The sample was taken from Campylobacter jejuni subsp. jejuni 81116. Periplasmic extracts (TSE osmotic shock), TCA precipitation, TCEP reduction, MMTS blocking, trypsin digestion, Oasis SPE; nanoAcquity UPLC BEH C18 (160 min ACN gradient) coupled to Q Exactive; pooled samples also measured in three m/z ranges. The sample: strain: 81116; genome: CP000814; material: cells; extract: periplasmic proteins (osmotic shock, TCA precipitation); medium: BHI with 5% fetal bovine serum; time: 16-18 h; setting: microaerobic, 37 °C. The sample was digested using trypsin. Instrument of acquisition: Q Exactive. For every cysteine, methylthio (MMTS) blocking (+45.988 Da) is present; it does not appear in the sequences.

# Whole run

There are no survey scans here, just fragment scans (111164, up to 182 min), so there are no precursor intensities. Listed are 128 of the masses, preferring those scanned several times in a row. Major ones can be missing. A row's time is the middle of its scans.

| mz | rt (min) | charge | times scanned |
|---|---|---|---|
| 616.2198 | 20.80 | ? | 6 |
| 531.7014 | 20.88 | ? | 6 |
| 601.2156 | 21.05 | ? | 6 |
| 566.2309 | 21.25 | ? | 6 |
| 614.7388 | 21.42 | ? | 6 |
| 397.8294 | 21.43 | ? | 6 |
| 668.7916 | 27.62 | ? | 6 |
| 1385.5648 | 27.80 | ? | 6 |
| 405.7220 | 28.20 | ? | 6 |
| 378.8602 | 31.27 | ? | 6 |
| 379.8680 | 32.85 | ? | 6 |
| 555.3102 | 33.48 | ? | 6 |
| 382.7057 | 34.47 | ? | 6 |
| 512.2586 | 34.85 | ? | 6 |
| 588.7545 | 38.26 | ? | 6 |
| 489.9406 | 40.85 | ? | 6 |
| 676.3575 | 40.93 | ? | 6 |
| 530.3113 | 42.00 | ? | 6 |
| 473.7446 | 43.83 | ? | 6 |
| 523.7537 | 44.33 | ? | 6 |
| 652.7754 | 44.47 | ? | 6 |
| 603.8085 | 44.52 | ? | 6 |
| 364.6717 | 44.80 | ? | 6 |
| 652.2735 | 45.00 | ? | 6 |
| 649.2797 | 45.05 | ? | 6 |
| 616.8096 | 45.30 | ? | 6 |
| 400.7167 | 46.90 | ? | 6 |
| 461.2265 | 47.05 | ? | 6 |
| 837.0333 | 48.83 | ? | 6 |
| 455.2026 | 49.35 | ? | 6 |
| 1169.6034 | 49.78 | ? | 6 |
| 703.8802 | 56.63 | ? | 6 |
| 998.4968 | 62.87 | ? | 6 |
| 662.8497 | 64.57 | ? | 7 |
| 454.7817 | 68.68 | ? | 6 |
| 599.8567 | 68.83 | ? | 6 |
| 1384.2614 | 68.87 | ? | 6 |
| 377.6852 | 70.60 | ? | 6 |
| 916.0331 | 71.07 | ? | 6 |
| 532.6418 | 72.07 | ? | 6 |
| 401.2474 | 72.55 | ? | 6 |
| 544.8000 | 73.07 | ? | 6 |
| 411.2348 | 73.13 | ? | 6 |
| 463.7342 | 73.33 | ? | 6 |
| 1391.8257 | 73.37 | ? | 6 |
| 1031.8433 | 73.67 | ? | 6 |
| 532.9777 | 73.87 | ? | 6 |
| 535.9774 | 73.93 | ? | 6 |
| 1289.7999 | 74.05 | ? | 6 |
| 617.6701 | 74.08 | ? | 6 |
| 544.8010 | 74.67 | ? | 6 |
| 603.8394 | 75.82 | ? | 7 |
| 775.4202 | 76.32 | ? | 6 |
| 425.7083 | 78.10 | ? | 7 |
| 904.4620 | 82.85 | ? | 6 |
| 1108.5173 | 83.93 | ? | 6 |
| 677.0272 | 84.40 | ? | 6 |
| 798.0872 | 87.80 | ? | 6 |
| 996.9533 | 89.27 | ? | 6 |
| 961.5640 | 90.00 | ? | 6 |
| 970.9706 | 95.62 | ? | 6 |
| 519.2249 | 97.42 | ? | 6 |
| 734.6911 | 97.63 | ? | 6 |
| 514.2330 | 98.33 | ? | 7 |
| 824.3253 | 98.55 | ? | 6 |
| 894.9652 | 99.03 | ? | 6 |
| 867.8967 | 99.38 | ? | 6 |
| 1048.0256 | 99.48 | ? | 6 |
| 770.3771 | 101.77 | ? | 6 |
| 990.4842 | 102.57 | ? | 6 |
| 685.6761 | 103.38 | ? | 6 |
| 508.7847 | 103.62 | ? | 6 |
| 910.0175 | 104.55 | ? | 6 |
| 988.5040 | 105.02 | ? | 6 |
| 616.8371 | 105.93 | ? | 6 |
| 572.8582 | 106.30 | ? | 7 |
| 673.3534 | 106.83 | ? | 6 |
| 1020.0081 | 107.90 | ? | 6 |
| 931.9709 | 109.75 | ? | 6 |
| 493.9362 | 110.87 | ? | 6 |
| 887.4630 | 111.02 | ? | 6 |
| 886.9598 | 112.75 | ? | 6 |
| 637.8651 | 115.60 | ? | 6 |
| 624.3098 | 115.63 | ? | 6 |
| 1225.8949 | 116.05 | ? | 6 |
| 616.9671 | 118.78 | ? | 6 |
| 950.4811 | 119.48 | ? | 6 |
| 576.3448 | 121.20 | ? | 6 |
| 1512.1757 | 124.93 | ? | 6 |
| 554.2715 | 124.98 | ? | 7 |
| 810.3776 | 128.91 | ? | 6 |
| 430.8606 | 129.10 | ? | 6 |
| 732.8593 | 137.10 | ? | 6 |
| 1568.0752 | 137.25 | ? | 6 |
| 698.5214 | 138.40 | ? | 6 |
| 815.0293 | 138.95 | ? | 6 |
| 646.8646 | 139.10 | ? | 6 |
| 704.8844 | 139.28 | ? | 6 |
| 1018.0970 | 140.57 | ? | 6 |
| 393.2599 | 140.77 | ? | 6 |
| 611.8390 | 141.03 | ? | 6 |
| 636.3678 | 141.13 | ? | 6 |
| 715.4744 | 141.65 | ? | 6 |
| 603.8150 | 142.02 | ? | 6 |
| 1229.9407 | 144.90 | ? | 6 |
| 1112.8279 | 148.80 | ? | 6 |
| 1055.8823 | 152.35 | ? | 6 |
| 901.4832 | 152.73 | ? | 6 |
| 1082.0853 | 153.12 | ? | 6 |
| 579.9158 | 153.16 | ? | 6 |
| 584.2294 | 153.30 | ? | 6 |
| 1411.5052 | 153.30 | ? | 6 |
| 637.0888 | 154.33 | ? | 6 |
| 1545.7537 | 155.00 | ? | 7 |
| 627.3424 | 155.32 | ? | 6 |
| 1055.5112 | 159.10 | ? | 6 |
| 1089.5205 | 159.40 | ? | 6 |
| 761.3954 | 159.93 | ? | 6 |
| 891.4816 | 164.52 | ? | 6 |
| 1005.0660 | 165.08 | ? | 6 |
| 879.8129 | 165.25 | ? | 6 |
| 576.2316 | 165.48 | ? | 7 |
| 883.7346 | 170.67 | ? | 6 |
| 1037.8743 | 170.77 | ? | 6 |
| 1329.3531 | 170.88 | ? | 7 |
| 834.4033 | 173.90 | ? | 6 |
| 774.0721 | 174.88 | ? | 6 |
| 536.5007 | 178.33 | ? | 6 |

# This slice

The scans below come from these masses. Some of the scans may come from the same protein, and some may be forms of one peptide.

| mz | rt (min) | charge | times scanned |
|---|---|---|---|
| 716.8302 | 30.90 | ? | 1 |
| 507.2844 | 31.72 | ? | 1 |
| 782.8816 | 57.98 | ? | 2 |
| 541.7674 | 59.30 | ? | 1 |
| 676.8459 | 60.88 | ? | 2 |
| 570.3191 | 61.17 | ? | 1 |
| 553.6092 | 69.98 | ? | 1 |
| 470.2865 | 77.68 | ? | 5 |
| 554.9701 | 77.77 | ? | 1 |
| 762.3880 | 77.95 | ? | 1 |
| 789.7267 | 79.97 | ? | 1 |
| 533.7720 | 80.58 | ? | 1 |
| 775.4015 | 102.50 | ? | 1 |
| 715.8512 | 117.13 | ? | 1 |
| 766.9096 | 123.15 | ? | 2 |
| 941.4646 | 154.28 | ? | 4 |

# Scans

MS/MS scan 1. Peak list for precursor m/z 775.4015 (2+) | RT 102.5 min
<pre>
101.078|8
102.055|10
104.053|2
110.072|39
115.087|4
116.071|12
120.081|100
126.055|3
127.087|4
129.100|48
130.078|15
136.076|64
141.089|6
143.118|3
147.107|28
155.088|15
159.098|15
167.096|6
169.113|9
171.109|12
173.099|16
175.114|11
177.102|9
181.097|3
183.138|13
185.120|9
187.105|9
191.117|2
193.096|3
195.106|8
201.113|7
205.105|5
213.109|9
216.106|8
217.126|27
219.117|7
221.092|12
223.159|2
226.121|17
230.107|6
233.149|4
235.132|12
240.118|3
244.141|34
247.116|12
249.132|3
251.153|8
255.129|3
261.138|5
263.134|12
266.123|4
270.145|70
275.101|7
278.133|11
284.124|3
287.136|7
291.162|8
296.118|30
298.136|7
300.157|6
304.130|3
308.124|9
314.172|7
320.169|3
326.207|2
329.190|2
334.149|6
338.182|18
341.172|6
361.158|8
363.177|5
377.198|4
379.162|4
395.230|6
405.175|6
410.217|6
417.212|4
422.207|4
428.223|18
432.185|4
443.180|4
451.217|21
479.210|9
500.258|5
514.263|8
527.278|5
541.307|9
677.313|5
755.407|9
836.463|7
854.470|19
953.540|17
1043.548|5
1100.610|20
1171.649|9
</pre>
Peak identities: 291.162 (y3), 428.223 (y4), 541.307 (y5), 755.407 (y7), 854.470 (y8), 953.540 (y9), 1100.610 (y10), 1171.649 (y11), 221.092 (b2), 308.124 (b3), 379.162 (b4), 187.105 (y2-NH3), 410.217 (y4-H2O), 836.463 (y8-H2O), 432.185 (b5-H2O), 193.096 (a2), 287.136 (int. GSAA), 314.172 (int. VVD), 320.169 (int. LHS-H2O), 338.182 (int. LHS), 110.072 (imm H), 120.081 (imm F), 136.076 (imm Y)
Peptide call: YGSAAFVVDVLHSGK
Match probability: 99%
Protein: Cytochrome c oxidase subunit III (F0J77_05615, A0A5T0IJY6)

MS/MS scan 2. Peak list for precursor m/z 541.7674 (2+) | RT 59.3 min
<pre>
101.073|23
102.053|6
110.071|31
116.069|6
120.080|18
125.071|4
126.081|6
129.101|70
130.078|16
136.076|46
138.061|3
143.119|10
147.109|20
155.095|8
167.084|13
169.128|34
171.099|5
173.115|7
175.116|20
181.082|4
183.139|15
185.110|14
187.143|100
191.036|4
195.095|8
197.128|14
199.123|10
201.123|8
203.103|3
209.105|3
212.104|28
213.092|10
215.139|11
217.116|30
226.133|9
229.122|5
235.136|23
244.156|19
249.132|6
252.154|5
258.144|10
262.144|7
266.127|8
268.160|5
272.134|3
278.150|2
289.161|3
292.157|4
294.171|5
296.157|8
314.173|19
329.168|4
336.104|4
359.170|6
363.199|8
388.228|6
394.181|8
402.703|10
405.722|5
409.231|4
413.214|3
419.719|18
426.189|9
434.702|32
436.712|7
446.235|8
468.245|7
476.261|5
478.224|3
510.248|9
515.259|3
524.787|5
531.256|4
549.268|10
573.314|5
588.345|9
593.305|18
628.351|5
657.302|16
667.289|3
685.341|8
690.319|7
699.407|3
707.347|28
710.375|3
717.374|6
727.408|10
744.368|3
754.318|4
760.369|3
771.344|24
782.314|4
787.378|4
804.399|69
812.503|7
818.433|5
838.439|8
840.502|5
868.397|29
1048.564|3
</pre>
Peak identities: 175.116 (y1), 363.199 (y3), 657.302 (y5), 771.344 (y6), 868.397 (y7), 434.702 (y7^2+), 215.139 (b2), 446.235 (y4-CH4SO), 593.305 (y5-CH4SO), 707.347 (y6-CH4SO), 754.318 (y6-NH3), 804.399 (y7-CH4SO), 402.703 (y7-CH4SO^2+), 426.189 (y7-NH3^2+), 197.128 (b2-H2O), 187.143 (a2), 359.170 (int. PNF), 120.080 (imm F)
Peptide call: TLPNFM[+15.9949]TSR
Match probability: 99%
Protein: Aconitate hydratase B (FBF98_05940, A0A5Z1QJE2)

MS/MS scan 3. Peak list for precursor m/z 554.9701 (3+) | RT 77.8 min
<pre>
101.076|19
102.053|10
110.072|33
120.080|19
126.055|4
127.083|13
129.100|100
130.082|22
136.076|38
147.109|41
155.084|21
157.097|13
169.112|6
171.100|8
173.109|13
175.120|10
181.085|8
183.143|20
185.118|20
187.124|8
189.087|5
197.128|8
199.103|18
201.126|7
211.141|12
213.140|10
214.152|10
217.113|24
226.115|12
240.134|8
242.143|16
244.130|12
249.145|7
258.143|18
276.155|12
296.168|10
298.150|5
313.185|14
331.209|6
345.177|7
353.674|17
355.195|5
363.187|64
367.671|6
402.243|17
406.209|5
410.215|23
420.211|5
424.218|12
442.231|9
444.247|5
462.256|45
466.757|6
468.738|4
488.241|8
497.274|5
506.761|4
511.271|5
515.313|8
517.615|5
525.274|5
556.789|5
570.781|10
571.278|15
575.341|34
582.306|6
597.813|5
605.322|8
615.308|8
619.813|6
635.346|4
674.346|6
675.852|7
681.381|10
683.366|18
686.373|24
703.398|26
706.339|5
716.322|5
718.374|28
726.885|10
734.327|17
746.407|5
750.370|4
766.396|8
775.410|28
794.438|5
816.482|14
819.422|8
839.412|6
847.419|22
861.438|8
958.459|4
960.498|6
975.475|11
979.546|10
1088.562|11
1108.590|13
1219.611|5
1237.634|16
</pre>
Peak identities: 276.155 (y2), 363.187 (y3), 462.256 (y4), 575.341 (y5), 703.398 (y6), 816.482 (y7), 979.546 (y8), 1108.590 (y9), 1237.634 (y10), 683.366 (y11^2+), 726.885 (y12^2+), 775.410 (y13^2+), 211.141 (b2), 847.419 (b7), 424.218 (b7^2+), 960.498 (b8), 1088.562 (b9), 258.143 (y2-H2O), 345.177 (y3-H2O), 444.247 (y4-H2O), 686.373 (y6-NH3), 1219.611 (y10-H2O), 718.374 (y12-NH3^2+), 766.396 (y13-H2O^2+), 819.422 (a7), 313.185 (int. PSK), 442.231 (int. PSKE), 136.076 (imm Y)
Peptide call: IPSKEEYLQIVSEK
Match probability: 99%
Protein: Aconitate hydratase B (FBF98_05940, A0A5Z1QJE2)

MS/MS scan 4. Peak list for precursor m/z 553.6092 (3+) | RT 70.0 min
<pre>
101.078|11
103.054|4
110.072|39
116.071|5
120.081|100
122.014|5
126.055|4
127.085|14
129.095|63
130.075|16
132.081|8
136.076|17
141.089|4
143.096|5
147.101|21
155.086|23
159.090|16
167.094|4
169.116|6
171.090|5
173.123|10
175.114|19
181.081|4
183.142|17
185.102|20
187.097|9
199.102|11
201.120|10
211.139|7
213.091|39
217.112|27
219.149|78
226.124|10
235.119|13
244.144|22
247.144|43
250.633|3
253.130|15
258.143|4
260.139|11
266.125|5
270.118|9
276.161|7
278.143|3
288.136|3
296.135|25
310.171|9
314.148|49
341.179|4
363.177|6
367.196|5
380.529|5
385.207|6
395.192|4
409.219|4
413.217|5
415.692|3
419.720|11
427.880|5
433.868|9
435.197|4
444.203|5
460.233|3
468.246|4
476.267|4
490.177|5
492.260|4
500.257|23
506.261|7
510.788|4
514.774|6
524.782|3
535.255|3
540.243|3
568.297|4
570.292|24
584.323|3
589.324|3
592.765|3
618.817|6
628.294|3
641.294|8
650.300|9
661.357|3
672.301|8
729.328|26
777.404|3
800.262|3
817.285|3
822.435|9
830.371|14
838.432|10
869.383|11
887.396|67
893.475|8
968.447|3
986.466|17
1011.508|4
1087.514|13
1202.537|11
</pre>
Peak identities: 500.257 (y4), 250.633 (y4^2+), 672.301 (y6), 729.328 (y7), 830.371 (y8), 415.692 (y8^2+), 887.396 (y9), 444.203 (y9^2+), 986.466 (y10), 1087.514 (y11), 1202.537 (y12), 650.300 (y13^2+), 433.868 (y13^3+), 247.144 (b2), 130.075 (y2-NH3^2+), 869.383 (y9-H2O), 435.197 (y9-H2O^2+), 968.447 (y10-H2O), 535.255 (y11-H2O^2+), 592.765 (y12-H2O^2+), 641.294 (y13-H2O^2+), 219.149 (a2), 258.143 (int. TVG), 110.072 (imm H), 120.081 (imm F)
Peptide call: FVLPDTVGTGGDSHTR
Match probability: 99%
Protein: Aconitate hydratase B (FBF98_05940, A0A5Z1QJE2)

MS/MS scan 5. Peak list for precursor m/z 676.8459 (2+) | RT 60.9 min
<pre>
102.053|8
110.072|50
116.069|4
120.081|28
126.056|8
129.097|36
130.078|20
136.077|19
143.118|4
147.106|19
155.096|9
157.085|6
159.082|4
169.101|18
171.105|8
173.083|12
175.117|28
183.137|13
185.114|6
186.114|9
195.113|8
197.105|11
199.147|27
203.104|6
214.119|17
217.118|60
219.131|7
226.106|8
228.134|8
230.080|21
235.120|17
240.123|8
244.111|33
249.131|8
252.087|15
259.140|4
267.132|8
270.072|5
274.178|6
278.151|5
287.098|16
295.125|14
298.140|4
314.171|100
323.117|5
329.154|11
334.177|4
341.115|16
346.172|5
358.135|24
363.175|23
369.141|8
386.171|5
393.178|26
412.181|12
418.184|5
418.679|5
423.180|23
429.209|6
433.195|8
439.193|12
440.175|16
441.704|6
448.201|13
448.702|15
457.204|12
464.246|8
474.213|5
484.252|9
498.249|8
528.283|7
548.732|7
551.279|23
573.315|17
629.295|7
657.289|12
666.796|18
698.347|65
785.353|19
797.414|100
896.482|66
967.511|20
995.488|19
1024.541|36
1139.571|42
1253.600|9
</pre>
Peak identities: 175.117 (y1), 464.246 (y4), 551.279 (y5), 698.347 (y6), 797.414 (y7), 896.482 (y8), 967.511 (y9), 1024.541 (y10), 1139.571 (y11), 1253.600 (y12), 214.119 (b2), 386.171 (b4), 457.204 (b5), 259.140 (y2-NH3), 346.172 (y3-NH3), 369.141 (b4-NH3), 439.193 (b5-H2O), 440.175 (b5-NH3), 429.209 (a5), 228.134 (int. GAV), 287.098 (int. NDG), 334.177 (int. VFS), 358.135 (int. NDGA), 120.081 (imm F)
Peptide call: VNDGAVVFSTSTR
Match probability: 99%
Protein: Aconitate hydratase B (FBF98_05940, A0A5Z1QJE2)

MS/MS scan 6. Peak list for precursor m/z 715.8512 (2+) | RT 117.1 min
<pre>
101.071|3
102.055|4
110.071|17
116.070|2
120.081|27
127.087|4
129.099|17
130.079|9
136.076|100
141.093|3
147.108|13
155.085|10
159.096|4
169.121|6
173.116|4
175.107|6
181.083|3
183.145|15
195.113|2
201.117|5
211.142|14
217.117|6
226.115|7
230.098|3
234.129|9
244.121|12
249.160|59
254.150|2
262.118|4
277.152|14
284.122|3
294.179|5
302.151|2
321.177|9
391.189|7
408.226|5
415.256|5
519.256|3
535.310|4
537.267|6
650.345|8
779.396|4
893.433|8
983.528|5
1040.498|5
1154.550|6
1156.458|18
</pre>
Peak identities: 294.179 (y2), 408.226 (y3), 537.267 (y4), 650.345 (y5), 779.396 (y6), 893.433 (y7), 1040.498 (y8), 1154.550 (y9), 277.152 (b2), 519.256 (y4-H2O), 249.160 (a2), 262.118 (int. NF), 102.055 (imm E), 120.081 (imm F), 136.076 (imm Y)
Peptide call: YLNFNEIENFK
Match probability: 99%
Protein: Aconitate hydratase B (FBF98_05940, A0A5Z1QJE2)

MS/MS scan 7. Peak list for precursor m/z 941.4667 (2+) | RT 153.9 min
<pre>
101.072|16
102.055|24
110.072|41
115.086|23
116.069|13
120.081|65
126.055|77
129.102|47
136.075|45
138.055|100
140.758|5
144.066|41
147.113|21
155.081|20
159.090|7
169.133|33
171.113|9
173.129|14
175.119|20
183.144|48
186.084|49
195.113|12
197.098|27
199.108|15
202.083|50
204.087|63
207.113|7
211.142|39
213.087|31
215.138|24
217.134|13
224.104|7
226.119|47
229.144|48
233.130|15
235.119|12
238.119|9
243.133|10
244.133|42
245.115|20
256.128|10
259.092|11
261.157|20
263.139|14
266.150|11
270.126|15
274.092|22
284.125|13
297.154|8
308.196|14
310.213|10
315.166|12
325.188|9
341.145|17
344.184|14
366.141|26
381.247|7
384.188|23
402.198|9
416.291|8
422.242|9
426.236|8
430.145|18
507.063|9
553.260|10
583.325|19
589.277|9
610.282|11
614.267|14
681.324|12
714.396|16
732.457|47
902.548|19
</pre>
Peak identities: 147.113 (y1), 261.157 (y2), 553.260 (y4), 610.282 (y5), 681.324 (y6), 202.083 (b2), 315.166 (b3), 402.198 (b4), 129.102 (y1-H2O), 297.154 (b3-H2O), 384.188 (b4-H2O), 102.055 (imm E), 136.075 (imm Y)
Peptide call: SNISLIEAMIEAGYENK
Match probability: 90%
Protein: Aconitate hydratase B (FBF98_05940, A0A5Z1QJE2)

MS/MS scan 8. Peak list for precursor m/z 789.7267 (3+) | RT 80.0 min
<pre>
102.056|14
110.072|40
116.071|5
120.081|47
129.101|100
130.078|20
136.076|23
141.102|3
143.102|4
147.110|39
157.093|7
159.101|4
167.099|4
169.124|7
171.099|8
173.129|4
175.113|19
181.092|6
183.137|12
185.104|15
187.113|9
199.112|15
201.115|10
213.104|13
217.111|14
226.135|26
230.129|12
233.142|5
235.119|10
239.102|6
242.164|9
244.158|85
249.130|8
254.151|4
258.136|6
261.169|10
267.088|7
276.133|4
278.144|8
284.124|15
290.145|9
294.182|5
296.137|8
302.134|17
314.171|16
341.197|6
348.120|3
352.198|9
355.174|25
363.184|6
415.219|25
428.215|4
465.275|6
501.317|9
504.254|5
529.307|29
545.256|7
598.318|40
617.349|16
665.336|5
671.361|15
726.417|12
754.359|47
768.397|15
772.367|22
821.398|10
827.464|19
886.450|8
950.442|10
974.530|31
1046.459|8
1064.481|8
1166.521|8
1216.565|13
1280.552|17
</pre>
Peak identities: 147.110 (y1), 598.318 (y5), 726.417 (y6), 827.464 (y7), 974.530 (y8), 504.254 (b4), 617.349 (b5), 821.398 (b7), 950.442 (b8), 1166.521 (b10), 1280.552 (b11), 129.101 (y1-H2O), 1216.565 (b11-CH4SO), 768.397 (precursor-CH4SO^3+), 102.056 (imm E), 120.081 (imm F)
Peptide call: AREFLGM[+15.9949]ESENIFTKPEQPK
Match probability: 99%
Protein: Aconitate hydratase B (FBF98_05940, A0A5Z1QJE2)

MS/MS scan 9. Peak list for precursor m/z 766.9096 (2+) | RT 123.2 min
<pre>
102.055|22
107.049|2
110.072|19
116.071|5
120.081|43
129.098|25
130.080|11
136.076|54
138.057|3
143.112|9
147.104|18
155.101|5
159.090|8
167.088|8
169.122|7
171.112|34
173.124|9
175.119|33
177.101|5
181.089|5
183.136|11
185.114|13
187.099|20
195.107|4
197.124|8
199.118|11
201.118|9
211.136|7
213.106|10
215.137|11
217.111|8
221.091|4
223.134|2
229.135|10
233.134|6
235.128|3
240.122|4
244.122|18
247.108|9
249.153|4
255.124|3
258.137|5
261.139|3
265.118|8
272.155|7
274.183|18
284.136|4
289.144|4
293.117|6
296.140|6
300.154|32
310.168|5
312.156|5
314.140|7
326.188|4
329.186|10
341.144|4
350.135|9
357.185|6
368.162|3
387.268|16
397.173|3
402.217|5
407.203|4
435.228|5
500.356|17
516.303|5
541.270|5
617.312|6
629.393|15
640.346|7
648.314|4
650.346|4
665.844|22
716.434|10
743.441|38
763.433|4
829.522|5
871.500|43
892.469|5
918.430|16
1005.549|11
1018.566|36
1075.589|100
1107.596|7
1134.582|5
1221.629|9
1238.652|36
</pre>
Peak identities: 650.346 (y5), 763.433 (y6), 892.469 (y7), 1005.549 (y8), 1134.582 (y9), 1221.629 (y10), 215.137 (b2), 197.124 (b2-H2O), 102.055 (imm E), 120.081 (imm F)
Peptide call: ITPSELELNEFIK
Match probability: 70%
Could also be: none of these, 30%
Protein: Chemotaxis protein methyltransferase (cheR, Q0P9X6), if the peptide is right

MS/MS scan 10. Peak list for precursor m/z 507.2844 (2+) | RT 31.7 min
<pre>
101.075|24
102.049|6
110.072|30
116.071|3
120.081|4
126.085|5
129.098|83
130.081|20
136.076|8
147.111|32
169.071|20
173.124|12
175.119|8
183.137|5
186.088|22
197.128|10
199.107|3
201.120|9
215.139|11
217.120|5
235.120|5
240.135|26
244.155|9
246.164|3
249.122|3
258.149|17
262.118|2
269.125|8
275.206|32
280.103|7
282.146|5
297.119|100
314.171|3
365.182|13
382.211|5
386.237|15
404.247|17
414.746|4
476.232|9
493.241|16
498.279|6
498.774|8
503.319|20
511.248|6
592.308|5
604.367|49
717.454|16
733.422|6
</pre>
Peak identities: 147.111 (y1), 275.206 (y2), 404.247 (y3), 503.319 (y4), 604.367 (y5), 717.454 (y6), 297.119 (b3), 511.248 (b5), 386.237 (y3-H2O), 414.746 (y7-NH3^2+), 493.241 (b5-H2O), 592.308 (b6-H2O), 269.125 (a3), 498.279 (precursor-H2O^2+), 498.774 (precursor-NH3^2+), 186.088 (int. GQ), 197.128 (int. LT-H2O), 215.139 (int. LT)
Peptide call: [-17.0265]-QGQLTVEKK
Match probability: 99%
Protein: Aconitate hydratase B (FBF98_05940, A0A5Z1QJE2)

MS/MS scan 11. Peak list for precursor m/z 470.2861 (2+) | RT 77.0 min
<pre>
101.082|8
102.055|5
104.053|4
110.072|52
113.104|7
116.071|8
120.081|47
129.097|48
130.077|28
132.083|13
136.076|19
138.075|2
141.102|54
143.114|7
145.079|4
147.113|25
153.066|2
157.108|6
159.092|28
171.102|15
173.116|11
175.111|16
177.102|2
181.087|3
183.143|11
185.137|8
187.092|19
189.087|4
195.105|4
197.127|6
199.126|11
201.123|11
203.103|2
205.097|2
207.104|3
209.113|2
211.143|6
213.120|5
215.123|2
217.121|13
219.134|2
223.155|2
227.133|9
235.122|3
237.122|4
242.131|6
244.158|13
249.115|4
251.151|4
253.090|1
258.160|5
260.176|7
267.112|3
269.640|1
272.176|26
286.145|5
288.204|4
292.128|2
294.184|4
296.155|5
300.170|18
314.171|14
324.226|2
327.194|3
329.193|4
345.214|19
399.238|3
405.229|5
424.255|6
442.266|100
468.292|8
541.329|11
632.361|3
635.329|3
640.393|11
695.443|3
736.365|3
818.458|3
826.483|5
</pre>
Peak identities: 147.113 (y1), 345.214 (y3), 442.266 (y4), 541.329 (y5), 640.393 (y6), 826.483 (y7), 300.170 (b2), 399.238 (b3), 424.255 (y4-H2O), 213.120 (y4-NH3^2+), 405.229 (y7-NH3^2+), 272.176 (a2), 159.092 (imm W)
Peptide call: LWVVPPTK
Match probability: 99%
Protein: Aconitate hydratase B (FBF98_05940, A0A5Z1QJE2)

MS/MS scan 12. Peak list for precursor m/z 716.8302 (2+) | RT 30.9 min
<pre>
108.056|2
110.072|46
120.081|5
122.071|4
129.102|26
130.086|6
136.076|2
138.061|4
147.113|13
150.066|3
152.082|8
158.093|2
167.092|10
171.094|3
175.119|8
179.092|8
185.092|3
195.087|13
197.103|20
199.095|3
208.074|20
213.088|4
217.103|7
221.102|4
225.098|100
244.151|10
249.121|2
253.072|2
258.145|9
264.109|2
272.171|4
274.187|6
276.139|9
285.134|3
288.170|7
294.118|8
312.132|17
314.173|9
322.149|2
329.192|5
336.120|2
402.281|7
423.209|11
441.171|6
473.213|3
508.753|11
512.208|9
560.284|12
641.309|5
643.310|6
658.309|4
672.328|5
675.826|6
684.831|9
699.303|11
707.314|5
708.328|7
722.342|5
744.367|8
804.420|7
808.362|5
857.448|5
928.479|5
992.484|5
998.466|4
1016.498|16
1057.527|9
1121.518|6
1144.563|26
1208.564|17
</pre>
Peak identities: 147.113 (y1), 560.284 (y4), 707.314 (y5), 808.362 (y6), 992.484 (y8), 1121.518 (y9), 1208.564 (y10), 225.098 (b2), 312.132 (b3), 441.171 (b4), 512.208 (b5), 129.102 (y1-H2O), 130.086 (y1-NH3), 258.145 (y2-H2O), 744.367 (y6-CH4SO), 857.448 (y7-CH4SO), 1057.527 (y9-CH4SO), 1144.563 (y10-CH4SO), 294.118 (b3-H2O), 197.103 (a2), 684.831 (precursor-CH4SO^2+), 708.328 (precursor-NH3^2+), 285.134 (int. HF), 110.072 (imm H), 120.081 (imm F)
Peptide call: SHSEAITM[+15.9949]HFEK
Match probability: 99%
Protein: Aspartate-semialdehyde dehydrogenase (asd, A0A5Y8Y6F4)

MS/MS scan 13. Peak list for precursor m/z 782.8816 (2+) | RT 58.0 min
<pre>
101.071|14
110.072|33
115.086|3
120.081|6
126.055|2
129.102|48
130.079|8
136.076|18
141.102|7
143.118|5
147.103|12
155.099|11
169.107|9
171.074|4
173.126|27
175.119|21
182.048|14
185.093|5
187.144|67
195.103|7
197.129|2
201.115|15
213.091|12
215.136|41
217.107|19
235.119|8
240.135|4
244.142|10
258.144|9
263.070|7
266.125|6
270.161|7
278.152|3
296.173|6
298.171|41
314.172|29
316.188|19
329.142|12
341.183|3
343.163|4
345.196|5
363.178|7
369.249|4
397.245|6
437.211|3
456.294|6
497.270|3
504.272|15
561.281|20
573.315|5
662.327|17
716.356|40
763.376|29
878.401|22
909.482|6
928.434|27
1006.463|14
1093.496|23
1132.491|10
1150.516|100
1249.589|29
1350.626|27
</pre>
Peak identities: 175.119 (y1), 561.281 (y5), 662.327 (y6), 763.376 (y7), 878.401 (y8), 1006.463 (y9), 1093.496 (y10), 1150.516 (y11), 1249.589 (y12), 1350.626 (y13), 215.136 (b2), 316.188 (b3), 1132.491 (y11-H2O), 197.129 (b2-H2O), 298.171 (b3-H2O), 397.245 (b4-H2O), 187.144 (a2), 240.135 (int. TVG-H2O), 258.144 (int. TVG), 101.071 (imm Q)
Peptide call: TLTVGSQDTTGPMTR
Match probability: 99%
Protein: Aconitate hydratase B (FBF98_05940, A0A5Z1QJE2)

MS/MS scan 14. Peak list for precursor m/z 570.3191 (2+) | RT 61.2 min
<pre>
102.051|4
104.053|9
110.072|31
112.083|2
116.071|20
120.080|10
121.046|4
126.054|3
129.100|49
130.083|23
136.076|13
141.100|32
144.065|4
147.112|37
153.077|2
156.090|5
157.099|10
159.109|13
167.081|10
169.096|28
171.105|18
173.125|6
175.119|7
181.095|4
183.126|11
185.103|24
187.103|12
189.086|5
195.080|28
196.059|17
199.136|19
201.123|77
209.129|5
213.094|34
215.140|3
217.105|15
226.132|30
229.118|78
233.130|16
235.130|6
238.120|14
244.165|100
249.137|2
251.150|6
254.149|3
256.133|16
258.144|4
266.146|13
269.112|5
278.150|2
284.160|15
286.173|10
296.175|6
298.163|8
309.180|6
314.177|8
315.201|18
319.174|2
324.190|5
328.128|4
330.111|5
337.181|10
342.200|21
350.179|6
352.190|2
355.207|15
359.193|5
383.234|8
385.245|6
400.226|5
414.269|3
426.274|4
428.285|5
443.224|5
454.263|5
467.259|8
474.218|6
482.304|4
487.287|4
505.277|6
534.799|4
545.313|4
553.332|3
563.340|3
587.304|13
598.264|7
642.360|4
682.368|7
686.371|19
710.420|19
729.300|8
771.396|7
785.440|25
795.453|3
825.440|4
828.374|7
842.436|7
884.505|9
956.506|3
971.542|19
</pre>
Peak identities: 147.112 (y1), 244.165 (y2), 359.193 (y3), 474.218 (y4), 587.304 (y5), 686.371 (y6), 785.440 (y7), 884.505 (y8), 971.542 (y9), 534.799 (y10^2+), 169.096 (b2), 256.133 (b3), 454.263 (b5), 553.332 (b6), 238.120 (b3-H2O), 337.181 (b4-H2O), 141.100 (a2), 284.160 (int. PSV), 385.245 (int. SVVV)
Peptide call: APSVVVIDDPK
Match probability: 99%
Protein: Aspartate-semialdehyde dehydrogenase (asd, A0A5Y8Y6F4)

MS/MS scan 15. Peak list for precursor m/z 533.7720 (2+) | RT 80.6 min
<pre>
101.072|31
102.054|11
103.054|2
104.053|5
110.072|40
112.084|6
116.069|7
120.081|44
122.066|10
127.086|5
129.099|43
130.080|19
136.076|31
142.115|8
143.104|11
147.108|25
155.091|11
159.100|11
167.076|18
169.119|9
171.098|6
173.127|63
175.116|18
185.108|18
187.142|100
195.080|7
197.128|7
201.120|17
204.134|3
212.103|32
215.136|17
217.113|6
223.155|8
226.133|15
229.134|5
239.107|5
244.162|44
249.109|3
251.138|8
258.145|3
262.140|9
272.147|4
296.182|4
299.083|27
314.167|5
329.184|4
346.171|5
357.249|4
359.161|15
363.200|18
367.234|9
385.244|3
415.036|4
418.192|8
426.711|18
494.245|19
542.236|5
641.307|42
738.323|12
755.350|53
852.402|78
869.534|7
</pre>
Compared with scan 2, this peptide measures about 15.99 Da lighter. The peaks in common include that scan's b2, y1 and y3. Moved by the same mass, divided by the ion's charge: that scan's y5 to 641.307, y6 to 755.350, y7 to 852.402, y7^2+ to 426.711.
Peak identities: 175.116 (y1), 363.200 (y3), 494.245 (y4), 641.307 (y5), 755.350 (y6), 852.402 (y7), 426.711 (y7^2+), 215.136 (b2), 346.171 (y3-NH3), 239.107 (y4-NH3^2+), 738.323 (y6-NH3), 418.192 (y7-NH3^2+), 197.128 (b2-H2O), 187.142 (a2), 212.103 (int. PN), 104.053 (imm M), 120.081 (imm F)
Peptide call: TLPNFMTSR
Match probability: 99%
Protein: Aconitate hydratase B (FBF98_05940, A0A5Z1QJE2)

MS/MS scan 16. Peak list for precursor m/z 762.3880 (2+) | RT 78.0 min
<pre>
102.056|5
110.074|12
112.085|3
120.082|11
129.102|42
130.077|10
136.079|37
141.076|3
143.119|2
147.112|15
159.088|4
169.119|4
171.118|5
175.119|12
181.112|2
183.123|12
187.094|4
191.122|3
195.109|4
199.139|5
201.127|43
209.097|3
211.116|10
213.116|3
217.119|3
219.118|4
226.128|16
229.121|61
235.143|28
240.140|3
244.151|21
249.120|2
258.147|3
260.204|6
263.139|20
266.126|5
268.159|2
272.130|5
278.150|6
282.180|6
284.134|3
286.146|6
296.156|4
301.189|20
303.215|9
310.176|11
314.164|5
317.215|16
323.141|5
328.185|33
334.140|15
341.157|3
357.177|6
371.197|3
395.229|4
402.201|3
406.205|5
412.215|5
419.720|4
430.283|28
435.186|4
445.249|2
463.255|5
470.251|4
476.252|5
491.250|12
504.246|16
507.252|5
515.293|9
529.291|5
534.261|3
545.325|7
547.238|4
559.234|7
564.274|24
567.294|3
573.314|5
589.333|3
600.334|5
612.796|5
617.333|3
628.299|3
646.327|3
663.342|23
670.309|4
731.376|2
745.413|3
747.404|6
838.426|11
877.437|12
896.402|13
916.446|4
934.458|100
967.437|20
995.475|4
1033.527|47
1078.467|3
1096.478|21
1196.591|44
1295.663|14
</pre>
Peak identities: 175.119 (y1), 406.205 (y4), 507.252 (y5), 564.274 (y6), 663.342 (y7), 877.437 (y9), 934.458 (y10), 1033.527 (y11), 1196.591 (y12), 1295.663 (y13), 229.121 (b2), 328.185 (b3), 491.250 (b4), 916.446 (y10-H2O), 310.176 (b3-H2O), 102.056 (a1), 463.255 (a4), 235.143 (int. VY-CO), 258.147 (int. VGT), 263.139 (int. VY), 435.186 (int. YVGD)
Peptide call: EVVYVGDVVGTGSSR
Match probability: 98%
Protein: Aconitate hydratase B (FBF98_05940, A0A5Z1QJE2)

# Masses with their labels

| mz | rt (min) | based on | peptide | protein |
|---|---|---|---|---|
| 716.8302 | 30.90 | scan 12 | SHSEAITM[+15.9949]HFEK | asd |
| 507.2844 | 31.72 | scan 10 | [-17.0265]-QGQLTVEKK | Aconitate hydratase B (A0A5Z1QJE2) |
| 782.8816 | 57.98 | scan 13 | TLTVGSQDTTGPMTR | Aconitate hydratase B (A0A5Z1QJE2) |
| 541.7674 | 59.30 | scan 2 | TLPNFM[+15.9949]TSR | Aconitate hydratase B (A0A5Z1QJE2) |
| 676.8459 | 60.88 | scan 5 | VNDGAVVFSTSTR | Aconitate hydratase B (A0A5Z1QJE2) |
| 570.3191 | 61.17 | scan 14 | APSVVVIDDPK | asd |
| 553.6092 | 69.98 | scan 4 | FVLPDTVGTGGDSHTR | Aconitate hydratase B (A0A5Z1QJE2) |
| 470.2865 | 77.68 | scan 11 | LWVVPPTK | Aconitate hydratase B (A0A5Z1QJE2) |
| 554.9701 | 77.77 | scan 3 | IPSKEEYLQIVSEK | Aconitate hydratase B (A0A5Z1QJE2) |
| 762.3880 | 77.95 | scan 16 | EVVYVGDVVGTGSSR | Aconitate hydratase B (A0A5Z1QJE2) |
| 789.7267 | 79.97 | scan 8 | AREFLGM[+15.9949]ESENIFTKPEQPK | Aconitate hydratase B (A0A5Z1QJE2) |
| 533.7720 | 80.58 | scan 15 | TLPNFMTSR | Aconitate hydratase B (A0A5Z1QJE2) |
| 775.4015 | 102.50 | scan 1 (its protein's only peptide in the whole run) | YGSAAFVVDVLHSGK | Cytochrome c oxidase subunit III (A0A5T0IJY6) (rests on one peptide) |
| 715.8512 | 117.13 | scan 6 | YLNFNEIENFK | Aconitate hydratase B (A0A5Z1QJE2) |
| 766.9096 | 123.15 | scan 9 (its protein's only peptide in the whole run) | ITPSELELNEFIK (uncertain) | cheR, if the peptide is right (rests on one peptide) |
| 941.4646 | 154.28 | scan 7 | SNISLIEAMIEAGYENK | Aconitate hydratase B (A0A5Z1QJE2) |

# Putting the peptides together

- Scans 2, 3, 4, 5, 6, 7, 8, 10, 11, 13, 15 and 16: 11 peptides of Aconitate hydratase B (FBF98_05940, A0A5Z1QJE2). These scans cover residues 220-234, 343-362, 394-408, 445-453, 472-487, 546-554, 608-624, 725-732, 769-781, 810-823 and 835-845 of its 848 residues.
- Scans 12 and 14: 2 peptides of Aspartate-semialdehyde dehydrogenase (asd, A0A5Y8Y6F4). These scans cover residues 247-258 and 272-282 of its 343 residues.